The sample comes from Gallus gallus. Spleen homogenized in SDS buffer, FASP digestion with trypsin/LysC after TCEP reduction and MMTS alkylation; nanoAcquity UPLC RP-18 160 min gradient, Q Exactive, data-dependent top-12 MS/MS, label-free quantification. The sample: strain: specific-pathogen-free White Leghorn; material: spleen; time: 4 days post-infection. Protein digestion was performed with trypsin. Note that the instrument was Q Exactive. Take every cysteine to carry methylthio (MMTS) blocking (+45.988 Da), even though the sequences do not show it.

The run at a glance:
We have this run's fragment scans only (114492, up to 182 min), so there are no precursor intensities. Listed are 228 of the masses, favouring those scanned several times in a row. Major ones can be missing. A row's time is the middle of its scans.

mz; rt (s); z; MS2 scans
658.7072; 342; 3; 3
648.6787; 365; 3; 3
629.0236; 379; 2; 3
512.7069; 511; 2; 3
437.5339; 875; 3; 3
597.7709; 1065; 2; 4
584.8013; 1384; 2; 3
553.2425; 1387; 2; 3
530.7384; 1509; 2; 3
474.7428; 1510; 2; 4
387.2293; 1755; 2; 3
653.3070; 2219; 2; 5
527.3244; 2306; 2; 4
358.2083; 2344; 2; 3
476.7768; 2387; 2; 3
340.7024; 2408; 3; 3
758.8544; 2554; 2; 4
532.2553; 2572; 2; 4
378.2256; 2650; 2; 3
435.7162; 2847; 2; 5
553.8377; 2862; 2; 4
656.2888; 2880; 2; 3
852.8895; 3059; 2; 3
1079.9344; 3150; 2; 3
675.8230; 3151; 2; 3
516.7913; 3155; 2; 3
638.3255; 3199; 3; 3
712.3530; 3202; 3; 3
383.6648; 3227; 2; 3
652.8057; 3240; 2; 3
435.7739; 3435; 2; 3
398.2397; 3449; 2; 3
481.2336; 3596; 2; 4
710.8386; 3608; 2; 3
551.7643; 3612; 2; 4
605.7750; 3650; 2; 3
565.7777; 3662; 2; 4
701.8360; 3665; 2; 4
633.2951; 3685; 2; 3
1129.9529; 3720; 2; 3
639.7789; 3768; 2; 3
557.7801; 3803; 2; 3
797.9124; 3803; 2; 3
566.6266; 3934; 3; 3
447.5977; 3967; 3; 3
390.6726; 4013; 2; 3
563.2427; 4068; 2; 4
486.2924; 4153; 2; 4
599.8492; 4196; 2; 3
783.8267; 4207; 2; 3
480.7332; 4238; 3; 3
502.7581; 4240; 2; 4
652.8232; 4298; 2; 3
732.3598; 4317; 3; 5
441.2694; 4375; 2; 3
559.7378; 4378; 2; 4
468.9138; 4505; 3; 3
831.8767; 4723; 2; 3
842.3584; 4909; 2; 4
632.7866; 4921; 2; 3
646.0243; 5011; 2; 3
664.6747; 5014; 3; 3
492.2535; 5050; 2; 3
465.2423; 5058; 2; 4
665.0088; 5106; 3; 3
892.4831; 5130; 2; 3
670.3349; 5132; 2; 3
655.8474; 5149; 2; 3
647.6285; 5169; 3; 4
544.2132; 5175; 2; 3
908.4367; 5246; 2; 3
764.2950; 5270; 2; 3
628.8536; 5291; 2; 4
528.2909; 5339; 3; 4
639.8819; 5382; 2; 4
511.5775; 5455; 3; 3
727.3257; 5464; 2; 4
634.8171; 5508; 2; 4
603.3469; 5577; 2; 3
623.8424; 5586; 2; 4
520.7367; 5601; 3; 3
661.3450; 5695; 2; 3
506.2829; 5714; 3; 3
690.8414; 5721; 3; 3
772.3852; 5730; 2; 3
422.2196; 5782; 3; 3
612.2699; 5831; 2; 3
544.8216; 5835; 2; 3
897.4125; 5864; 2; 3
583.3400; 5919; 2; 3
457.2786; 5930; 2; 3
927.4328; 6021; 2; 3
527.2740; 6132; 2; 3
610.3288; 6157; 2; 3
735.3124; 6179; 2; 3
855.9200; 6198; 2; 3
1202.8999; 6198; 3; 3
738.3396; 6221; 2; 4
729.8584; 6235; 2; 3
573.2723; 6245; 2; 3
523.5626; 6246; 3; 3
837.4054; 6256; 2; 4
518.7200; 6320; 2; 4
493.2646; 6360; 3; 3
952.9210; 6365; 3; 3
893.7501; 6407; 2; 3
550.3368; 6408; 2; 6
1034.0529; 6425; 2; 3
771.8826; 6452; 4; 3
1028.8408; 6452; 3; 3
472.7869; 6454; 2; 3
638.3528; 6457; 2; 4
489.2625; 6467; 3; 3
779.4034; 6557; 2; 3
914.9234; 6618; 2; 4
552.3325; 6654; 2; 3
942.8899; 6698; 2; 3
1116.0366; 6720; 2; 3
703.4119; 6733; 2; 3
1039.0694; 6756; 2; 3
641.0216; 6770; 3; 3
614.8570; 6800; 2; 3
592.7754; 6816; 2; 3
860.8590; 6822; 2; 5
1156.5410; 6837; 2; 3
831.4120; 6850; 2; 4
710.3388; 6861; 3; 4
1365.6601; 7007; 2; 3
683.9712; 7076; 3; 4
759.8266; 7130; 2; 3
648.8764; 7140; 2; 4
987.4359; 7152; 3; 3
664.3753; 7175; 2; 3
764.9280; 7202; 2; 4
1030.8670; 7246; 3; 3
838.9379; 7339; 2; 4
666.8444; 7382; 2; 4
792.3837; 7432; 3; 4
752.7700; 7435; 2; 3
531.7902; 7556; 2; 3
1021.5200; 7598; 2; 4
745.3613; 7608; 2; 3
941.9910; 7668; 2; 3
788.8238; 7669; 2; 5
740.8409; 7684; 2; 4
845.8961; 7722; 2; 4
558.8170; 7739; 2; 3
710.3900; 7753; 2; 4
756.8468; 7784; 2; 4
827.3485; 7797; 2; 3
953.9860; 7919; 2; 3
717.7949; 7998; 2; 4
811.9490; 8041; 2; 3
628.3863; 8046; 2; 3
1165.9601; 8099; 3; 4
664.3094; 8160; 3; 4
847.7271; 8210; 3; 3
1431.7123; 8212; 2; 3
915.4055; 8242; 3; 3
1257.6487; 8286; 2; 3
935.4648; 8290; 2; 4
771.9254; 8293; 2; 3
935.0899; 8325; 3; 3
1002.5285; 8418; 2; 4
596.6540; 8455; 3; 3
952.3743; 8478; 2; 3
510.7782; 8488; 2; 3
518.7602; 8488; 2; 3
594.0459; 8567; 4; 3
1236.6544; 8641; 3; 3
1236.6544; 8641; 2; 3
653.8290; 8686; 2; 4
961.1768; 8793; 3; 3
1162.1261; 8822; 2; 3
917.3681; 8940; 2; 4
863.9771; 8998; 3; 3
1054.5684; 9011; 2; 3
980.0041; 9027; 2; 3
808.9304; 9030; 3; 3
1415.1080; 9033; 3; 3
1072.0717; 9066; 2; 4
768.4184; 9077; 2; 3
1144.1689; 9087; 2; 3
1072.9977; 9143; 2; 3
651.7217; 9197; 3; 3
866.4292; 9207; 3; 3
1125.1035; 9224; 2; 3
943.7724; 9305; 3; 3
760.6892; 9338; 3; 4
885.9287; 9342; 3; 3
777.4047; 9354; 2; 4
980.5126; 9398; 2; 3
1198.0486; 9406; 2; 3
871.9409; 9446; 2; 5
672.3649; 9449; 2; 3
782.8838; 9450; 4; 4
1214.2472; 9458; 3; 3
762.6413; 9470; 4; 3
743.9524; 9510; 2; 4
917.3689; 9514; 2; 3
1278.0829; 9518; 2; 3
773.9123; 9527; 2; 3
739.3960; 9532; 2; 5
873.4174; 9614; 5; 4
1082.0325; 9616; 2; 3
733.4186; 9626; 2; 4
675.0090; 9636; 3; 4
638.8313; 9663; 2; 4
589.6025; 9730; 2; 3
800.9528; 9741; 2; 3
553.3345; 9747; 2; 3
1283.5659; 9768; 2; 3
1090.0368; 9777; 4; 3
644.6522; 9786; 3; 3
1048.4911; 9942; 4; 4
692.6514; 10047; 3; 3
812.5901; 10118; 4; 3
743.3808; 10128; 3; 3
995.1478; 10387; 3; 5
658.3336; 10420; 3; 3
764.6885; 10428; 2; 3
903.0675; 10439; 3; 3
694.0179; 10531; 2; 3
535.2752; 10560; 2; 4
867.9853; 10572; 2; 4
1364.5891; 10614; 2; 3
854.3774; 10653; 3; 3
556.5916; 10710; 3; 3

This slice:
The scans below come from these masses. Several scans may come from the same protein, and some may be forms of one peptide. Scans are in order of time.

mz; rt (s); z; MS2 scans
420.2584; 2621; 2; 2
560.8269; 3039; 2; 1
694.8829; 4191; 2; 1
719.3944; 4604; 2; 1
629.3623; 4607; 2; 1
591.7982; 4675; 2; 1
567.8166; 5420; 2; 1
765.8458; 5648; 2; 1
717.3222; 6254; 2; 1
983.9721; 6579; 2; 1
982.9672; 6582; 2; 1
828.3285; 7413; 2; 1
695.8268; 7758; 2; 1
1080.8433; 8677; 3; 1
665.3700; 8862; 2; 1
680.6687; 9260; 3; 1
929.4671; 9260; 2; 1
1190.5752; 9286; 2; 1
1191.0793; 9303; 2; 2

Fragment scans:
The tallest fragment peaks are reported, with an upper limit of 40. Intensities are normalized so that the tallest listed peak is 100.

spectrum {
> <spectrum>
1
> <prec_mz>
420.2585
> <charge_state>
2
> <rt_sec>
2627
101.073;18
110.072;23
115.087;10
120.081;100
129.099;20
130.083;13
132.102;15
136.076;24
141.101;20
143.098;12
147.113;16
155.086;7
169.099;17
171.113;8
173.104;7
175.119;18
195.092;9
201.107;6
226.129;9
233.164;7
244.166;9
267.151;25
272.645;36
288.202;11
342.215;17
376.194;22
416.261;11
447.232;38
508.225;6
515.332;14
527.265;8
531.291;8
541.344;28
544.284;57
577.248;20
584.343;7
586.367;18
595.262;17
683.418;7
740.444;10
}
Likeliest peptide: VGPAVLQR
Reliability: 90%
Other contenders: none
What each peak is:
y1	175.119
y6^2	342.215
y3	416.261
y4	515.332
y5	586.367
y6	683.418
y7	740.444

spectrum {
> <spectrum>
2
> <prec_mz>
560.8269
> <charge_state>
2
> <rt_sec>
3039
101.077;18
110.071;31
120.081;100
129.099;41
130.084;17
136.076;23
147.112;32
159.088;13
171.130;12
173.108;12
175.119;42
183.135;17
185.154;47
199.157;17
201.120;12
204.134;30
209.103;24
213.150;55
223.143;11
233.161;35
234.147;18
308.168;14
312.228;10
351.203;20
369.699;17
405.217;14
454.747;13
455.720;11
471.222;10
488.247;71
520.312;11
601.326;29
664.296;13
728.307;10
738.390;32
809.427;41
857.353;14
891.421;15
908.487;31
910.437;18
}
Likeliest peptide: VLVAHIPSER
Reliability: 99%
Other contenders: none
What each peak is:
H immonium	110.071
y1	175.119
b3	312.228
y6^2	369.699
y7^2	405.217
y8^2	454.747
y4-17	471.222
y4	488.247
y5	601.326
y6	738.390
y7	809.427
y8	908.487

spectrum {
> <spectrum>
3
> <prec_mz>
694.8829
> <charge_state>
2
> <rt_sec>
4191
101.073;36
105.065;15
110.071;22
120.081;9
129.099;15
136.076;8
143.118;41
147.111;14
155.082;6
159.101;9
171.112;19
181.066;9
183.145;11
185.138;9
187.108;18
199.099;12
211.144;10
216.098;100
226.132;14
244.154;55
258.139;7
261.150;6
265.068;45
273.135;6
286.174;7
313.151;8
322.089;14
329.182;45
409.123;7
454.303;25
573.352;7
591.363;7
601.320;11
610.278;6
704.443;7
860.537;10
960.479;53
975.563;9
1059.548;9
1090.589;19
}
Likeliest peptide: GLQDDGVLHPLPK
Reliability: 99%
Other contenders: none
What each peak is:
H immonium	110.071
a2	143.118
y1	147.111
b2	171.112
y4	454.303
y5	591.363
y11-17^2	601.320
y6	704.443
y8	860.537
y9	975.563
y10	1090.589

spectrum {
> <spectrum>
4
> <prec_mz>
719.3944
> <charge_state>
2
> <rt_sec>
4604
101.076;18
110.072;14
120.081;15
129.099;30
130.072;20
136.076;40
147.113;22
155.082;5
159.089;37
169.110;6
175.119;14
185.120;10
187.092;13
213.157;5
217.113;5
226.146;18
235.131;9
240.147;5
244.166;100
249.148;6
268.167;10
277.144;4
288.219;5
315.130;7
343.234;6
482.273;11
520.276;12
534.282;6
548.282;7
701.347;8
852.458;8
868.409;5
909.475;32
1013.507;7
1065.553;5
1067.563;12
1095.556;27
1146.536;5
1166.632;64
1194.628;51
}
Likeliest peptide: DTARPTPIGWVPK
Reliability: 90%
Other contenders: none
What each peak is:
y1	147.113
W immonium	159.089
y2	244.166
int(PIG)	268.167
y3	343.234
b10^2	548.282
b8	852.458
b9	909.475
a10	1067.563
b10	1095.556
a11	1166.632
b11	1194.628

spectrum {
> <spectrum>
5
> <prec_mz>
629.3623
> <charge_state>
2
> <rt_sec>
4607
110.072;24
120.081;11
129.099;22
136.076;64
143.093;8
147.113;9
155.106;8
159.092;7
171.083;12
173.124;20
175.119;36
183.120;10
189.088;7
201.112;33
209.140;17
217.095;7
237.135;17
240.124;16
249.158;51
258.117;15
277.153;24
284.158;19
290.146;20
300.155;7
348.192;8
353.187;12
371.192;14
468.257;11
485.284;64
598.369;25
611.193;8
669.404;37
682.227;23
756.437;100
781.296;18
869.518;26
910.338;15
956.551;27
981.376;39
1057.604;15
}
Likeliest peptide: LSTSLSALPAAAR
Reliability: 99%
Other contenders: none
What each peak is:
y1	175.119
int(ST)	189.088
b3-18	284.158
b4-18	371.192
y5-17	468.257
y5	485.284
y6	598.369
y7	669.404
y8	756.437
y9	869.518
y10	956.551
y11	1057.604
Another precursor seems to contribute: YLAEVACGDDR/2 at m/z 629.27, with b2 277.153, y2 290.146, b3 348.192, y5 611.193, y6 682.227, y7 781.296, y8 910.338, y9 981.376

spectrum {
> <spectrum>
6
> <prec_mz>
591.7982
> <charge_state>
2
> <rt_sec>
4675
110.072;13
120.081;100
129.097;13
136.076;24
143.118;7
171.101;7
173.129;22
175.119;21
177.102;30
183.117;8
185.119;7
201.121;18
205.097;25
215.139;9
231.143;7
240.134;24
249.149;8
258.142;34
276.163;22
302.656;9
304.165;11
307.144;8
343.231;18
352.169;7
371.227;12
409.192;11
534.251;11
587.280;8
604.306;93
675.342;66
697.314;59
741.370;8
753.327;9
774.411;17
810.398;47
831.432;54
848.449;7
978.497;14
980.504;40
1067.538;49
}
Likeliest peptide: GFFGVAPGTSSR
Reliability: 99%
Other contenders: none
What each peak is:
F immonium	120.081
y1	175.119
a2	177.102
b2	205.097
y6^2	302.656
int(FGV)	304.165
b3	352.169
y6-17	587.280
y6	604.306
y7	675.342
y8	774.411
y9	831.432
y10	978.497
Another precursor seems to contribute: ISGLIYEETR/2 at m/z 590.81, with b2 201.121, b4 371.227, y4 534.251, y5 697.314, y6 810.398, y8 980.504, y9 1067.538

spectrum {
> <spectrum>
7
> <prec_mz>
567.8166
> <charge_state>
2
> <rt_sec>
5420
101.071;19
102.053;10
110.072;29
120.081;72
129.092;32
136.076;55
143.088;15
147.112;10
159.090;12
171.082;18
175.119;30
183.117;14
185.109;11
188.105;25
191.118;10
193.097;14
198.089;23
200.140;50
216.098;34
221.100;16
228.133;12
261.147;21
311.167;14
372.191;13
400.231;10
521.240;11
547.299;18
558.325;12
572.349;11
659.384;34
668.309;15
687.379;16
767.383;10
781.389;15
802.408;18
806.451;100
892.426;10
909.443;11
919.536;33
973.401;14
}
Likeliest peptide: NTIFTNVGLR
Reliability: 90%
Other contenders: none
What each peak is:
F immonium	120.081
y1	175.119
a2	188.105
b2-18	198.089
b2	216.098
b3-18	311.167
y6	659.384
y7	806.451
y8	919.536
Another precursor seems to contribute: YGCGYFGAPR/2 at m/z 568.74, with y4 400.231, y5 547.299, y7 767.383, y9 973.401

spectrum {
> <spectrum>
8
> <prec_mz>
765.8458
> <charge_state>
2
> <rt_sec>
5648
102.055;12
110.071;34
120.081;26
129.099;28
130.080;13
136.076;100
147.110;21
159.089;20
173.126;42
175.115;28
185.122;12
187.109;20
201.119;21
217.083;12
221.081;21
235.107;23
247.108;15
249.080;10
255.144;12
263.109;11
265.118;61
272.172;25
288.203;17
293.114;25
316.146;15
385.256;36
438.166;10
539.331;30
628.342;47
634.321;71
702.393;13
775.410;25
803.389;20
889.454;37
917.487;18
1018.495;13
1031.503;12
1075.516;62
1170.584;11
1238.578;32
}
Likeliest peptide: EYYGENFGADLPR
Reliability: 99%
Other contenders: none
What each peak is:
a1	102.055
F immonium	120.081
Y immonium	136.076
y2-17	255.144
a2	265.118
y2	272.172
b2	293.114
y3	385.256
b3-18	438.166
y6	628.342
y7	775.410
y8	889.454
y9	1018.495
y10	1075.516
y11	1238.578

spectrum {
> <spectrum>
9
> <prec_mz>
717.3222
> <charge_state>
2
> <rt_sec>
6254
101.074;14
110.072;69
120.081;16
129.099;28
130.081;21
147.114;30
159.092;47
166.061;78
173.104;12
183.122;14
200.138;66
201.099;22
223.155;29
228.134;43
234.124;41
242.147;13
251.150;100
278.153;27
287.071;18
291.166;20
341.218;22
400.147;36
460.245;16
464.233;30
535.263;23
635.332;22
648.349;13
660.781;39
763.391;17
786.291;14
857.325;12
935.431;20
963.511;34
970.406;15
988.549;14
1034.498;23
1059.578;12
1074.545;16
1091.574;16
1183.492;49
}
Likeliest peptide: IHCVGDDIAWMK
Reliability: 99%
Other contenders: none
What each peak is:
H immonium	110.072
y1	147.114
W immonium	159.092
a2	223.155
b2	251.150
y2	278.153
b3	400.147
y3	464.233
y5	648.349
y11^2	660.781
b7	786.291
y8	935.431
b9	970.406
y9	1034.498
y10	1183.492
Another precursor seems to contribute: NLLQSLQSSGISGK/2 at m/z 716.39, with b2 228.134, y3 291.166, b3 341.218, y7 635.332, y8 763.391, y10 963.511, y11 1091.574

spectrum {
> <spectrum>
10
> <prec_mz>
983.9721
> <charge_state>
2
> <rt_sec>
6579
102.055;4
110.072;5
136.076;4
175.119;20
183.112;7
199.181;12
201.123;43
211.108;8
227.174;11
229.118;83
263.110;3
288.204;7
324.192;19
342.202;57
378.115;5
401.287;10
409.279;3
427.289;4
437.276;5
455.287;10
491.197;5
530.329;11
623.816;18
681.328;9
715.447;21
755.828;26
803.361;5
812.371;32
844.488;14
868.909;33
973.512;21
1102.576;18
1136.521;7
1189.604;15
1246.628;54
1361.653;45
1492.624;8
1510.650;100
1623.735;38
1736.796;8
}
Likeliest peptide: EVLLCDGSEEEGKELLR isolated at M+2
Reliability: 99%
Other contenders: none
What each peak is:
a1	102.055
y1	175.119
int(LL-28)	199.181
a2	201.123
b2-18	211.108
int(LL)	227.174
b2	229.118
y2	288.204
b3-18	324.192
b3	342.202
int(LCD)	378.115
y3	401.287
a4	427.289
b4-18	437.276
b4	455.287
int(LLCD)	491.197
y4	530.329
y11^2	623.816
y12^2	681.328
y6	715.447
y13^2	755.828
y14-18^2	803.361
y14^2	812.371
y7	844.488
y15^2	868.909
y9	1102.576
y10	1189.604
y11	1246.628
y12	1361.653
y13	1510.650
y14	1623.735

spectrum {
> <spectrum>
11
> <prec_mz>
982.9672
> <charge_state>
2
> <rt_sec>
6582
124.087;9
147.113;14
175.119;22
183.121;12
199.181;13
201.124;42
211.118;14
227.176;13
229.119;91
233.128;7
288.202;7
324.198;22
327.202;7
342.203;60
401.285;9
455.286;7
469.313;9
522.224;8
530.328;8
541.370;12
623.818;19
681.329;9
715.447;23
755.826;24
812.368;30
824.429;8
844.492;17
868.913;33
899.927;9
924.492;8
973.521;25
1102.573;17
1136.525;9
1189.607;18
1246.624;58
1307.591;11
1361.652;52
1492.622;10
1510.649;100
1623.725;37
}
Likeliest peptide: EVLLCDGSEEEGKELLR
Reliability: 99%
Other contenders: none
What each peak is:
y1	175.119
int(LL-28)	199.181
a2	201.124
int(LL)	227.176
b2	229.119
y2	288.202
b3	342.203
y3	401.285
b4	455.286
y4	530.328
y11^2	623.818
y12^2	681.329
y6	715.447
y13^2	755.826
y14^2	812.368
y7	844.492
y15^2	868.913
y8	973.521
y9	1102.573
y10	1189.607
y11	1246.624
y12	1361.652
y13-18	1492.622
y13	1510.649
y14	1623.725

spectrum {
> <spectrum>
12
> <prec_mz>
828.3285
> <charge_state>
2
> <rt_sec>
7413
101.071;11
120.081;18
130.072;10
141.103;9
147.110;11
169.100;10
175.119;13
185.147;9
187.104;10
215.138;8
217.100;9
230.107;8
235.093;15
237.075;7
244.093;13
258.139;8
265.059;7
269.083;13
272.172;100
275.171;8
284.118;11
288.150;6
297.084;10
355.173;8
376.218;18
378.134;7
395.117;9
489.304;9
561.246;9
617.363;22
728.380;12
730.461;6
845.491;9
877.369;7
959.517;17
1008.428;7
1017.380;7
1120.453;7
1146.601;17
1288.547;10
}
Likeliest peptide: FCAPADQCPIMDPR
Reliability: 90%
Other contenders: none
What each peak is:
Q immonium	101.071
F immonium	120.081
y1	175.119
y2	272.172
y6	728.380
y7	877.369
y9	1120.453
y11	1288.547

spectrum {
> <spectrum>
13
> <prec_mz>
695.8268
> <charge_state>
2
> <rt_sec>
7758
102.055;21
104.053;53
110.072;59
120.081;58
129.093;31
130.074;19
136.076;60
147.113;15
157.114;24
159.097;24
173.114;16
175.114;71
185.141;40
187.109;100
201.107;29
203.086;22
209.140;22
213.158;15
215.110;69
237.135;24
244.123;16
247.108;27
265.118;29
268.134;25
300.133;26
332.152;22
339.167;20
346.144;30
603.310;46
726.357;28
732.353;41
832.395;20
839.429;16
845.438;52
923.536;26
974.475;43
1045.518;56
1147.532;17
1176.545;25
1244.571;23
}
Likeliest peptide: DVMAELEGLEER
Reliability: 99%
Other contenders: none
What each peak is:
E immonium	102.055
M immonium	104.053
a2	187.109
b3	346.144
y5	603.310
y6	732.353
y7	845.438
y8	974.475
y9	1045.518

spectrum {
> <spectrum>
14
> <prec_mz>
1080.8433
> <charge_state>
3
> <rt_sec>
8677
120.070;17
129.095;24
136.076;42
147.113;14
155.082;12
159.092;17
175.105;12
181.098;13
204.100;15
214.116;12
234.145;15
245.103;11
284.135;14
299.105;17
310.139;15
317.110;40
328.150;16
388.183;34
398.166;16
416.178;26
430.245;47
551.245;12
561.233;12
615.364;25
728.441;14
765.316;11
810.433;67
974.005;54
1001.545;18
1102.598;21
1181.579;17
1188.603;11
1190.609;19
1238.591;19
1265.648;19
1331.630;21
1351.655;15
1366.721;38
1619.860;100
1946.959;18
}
Likeliest peptide: SDGGVYWDGLDEPTEPGVTYTSWLGKPWK
Reliability: 99%
Other contenders: none
What each peak is:
Y immonium	136.076
y1	147.113
int(PG)	155.082
W immonium	159.092
int(EPT-18)	310.139
b4	317.110
int(EPT)	328.150
a5	388.183
b5-18	398.166
b5	416.178
y3	430.245
b6-18	561.233
y5	615.364
y6	728.441
b7	765.316
y14^2	810.433
y17^2	974.005
y8	1001.545
y9	1102.598
y22^2	1238.591
y10	1265.648
y23^2	1331.630
y11	1366.721
y14	1619.860

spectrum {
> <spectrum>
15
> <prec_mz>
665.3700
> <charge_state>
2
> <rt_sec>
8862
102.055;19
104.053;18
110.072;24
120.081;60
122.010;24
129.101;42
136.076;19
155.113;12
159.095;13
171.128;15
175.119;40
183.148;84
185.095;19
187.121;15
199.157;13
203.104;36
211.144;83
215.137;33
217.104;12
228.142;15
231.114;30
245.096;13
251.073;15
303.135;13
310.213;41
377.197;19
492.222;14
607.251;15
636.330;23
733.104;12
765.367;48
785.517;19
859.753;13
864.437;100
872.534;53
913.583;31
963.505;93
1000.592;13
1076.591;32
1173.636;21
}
Likeliest peptide: GVPLVVEAFGWR
Reliability: 99%
Other contenders: none
What each peak is:
E immonium	102.055
F immonium	120.081
a2	129.101
y1	175.119
int(VPL)	310.213
y5	636.330
y6	765.367
y7	864.437
y8	963.505
y9	1076.591
y10	1173.636

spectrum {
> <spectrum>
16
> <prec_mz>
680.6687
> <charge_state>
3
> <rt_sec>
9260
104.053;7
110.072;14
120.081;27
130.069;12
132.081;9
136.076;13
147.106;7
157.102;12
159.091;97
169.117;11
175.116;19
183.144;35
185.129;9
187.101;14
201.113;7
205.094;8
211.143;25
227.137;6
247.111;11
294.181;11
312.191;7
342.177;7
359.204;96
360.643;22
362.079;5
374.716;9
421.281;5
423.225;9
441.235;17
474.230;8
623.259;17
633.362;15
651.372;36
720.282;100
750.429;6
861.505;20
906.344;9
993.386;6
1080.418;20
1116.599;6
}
Likeliest peptide: PLPLTEPLVSSWPCDPSR
Reliability: 99%
Other contenders: none
What each peak is:
W immonium	159.091
y1	175.116
b2	211.143
int(PLT-18)	294.181
int(PLT)	312.191
y3-17	342.177
y3	359.204
y6^2	360.643
b4	421.281
int(PLTE)	441.235
y4	474.230
b6-18	633.362
b6	651.372
y6	720.282
b8	861.505
y7	906.344
y8	993.386
y9	1080.418

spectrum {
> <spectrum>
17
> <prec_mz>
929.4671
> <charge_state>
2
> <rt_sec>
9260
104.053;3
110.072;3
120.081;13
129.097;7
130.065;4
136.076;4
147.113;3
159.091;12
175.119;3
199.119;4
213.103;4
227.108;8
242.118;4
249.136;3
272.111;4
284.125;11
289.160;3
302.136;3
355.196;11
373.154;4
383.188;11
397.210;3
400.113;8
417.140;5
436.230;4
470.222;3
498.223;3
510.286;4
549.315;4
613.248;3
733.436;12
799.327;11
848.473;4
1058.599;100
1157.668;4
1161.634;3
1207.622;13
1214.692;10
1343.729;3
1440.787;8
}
Likeliest peptide: WDDPEGVPIDAIIFGGR isolated at M+1
Reliability: 99%
Other contenders: none
What each peak is:
F immonium	120.081
W immonium	159.091
y1	175.119
int(PEG)	284.125
y3	289.160
int(PIDA)	397.210
b3	417.140
y4	436.230
y5	549.315
y7	733.436
b7	799.327
y10	1058.599
y11	1157.668
y12	1214.692
y13	1343.729
y14	1440.787

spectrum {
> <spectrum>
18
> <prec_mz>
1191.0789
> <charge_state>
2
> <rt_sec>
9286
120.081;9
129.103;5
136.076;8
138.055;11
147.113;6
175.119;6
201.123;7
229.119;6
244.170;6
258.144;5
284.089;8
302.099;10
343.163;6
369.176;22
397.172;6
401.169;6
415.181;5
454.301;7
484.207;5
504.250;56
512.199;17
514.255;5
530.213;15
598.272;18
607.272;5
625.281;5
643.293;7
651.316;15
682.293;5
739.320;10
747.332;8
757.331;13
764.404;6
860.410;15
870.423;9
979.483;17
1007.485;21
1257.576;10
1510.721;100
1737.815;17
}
Likeliest peptide: EGDLDLGGLPGVDYSQLFPMEK isolated at M+1
Reliability: 99%
Other contenders: none
What each peak is:
F immonium	120.081
y1-18	129.103
Y immonium	136.076
y1	147.113
int(DL-28)	201.123
int(DL)	229.119
y2-18	258.144
b3-18	284.089
b3	302.099
int(DLGG)	343.163
int(PGVD)	369.176
b4-18	397.172
int(GDLD)	401.169
b4	415.181
y4	504.250
b5-18	512.199
b5	530.213
b6-18	625.281
b6	643.293
y5	651.316
b8-18	739.320
b8	757.331
y6	764.404
b9	870.423
y8	979.483
y10	1257.576
y13	1510.721

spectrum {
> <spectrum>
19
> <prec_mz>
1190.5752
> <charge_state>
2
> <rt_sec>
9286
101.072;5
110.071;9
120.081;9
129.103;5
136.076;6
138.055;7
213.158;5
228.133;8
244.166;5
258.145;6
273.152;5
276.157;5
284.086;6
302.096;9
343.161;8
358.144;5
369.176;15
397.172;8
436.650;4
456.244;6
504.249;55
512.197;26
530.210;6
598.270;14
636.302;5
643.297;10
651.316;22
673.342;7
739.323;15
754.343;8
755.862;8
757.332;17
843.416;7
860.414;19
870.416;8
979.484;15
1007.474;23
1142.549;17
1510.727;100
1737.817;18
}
Likeliest peptide: EGDLDLGGLPGVDYSQLFPMEK
Reliability: 90%
Other contenders: none
What each peak is:
Q immonium	101.072
F immonium	120.081
y1-18	129.103
Y immonium	136.076
int(LGG)	228.133
y2-18	258.145
y2	276.157
b3-18	284.086
b3	302.096
int(DLGG)	343.161
int(PME)	358.144
int(PGVD)	369.176
b4-18	397.172
y4	504.249
b5-18	512.197
b5	530.210
b6	643.297
y5	651.316
b8-18	739.323
y13^2	755.862
b8	757.332
y16-18^2	860.414
b9	870.416
y8	979.484
y9	1142.549
y13	1510.727
y16	1737.817

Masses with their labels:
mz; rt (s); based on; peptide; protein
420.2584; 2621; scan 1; VGPAVLQR; PCK2
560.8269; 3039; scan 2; VLVAHIPSER; PCK2
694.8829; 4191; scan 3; GLQDDGVLHPLPK; PCK2
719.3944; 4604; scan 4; DTARPTPIGWVPK; PCK2
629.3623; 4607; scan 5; LSTSLSALPAAAR; PCK2
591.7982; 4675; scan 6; GFFGVAPGTSSR; PCK2
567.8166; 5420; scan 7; NTIFTNVGLR; PCK2
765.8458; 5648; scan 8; EYYGENFGADLPR; PCK2
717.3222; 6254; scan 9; IHCVGDDIAWMK; PCK2
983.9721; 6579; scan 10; EVLLCDGSEEEGKELLR isolated at M+2; PCK2
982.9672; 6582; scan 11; EVLLCDGSEEEGKELLR; PCK2
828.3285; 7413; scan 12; FCAPADQCPIMDPR; PCK2
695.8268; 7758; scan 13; DVMAELEGLEER; PCK2
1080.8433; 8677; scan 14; SDGGVYWDGLDEPTEPGVTYTSWLGKPWK; PCK2
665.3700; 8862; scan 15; GVPLVVEAFGWR; PCK2
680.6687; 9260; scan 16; PLPLTEPLVSSWPCDPSR; a variant or close relative of PCK2
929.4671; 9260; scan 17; WDDPEGVPIDAIIFGGR isolated at M+1; PCK2
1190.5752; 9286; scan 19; EGDLDLGGLPGVDYSQLFPMEK; PCK2
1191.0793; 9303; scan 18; EGDLDLGGLPGVDYSQLFPMEK isolated at M+1; PCK2

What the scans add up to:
- Scans 1, 2, 3, 4, 5, 6, 7, 8, 9, 10, 11, 12, 13, 14, 15, 16, 17, 18 and 19: 17 peptides of Phosphoenolpyruvate carboxykinase [GTP], mitochondrial (PCK2, P21642) or of its close relatives.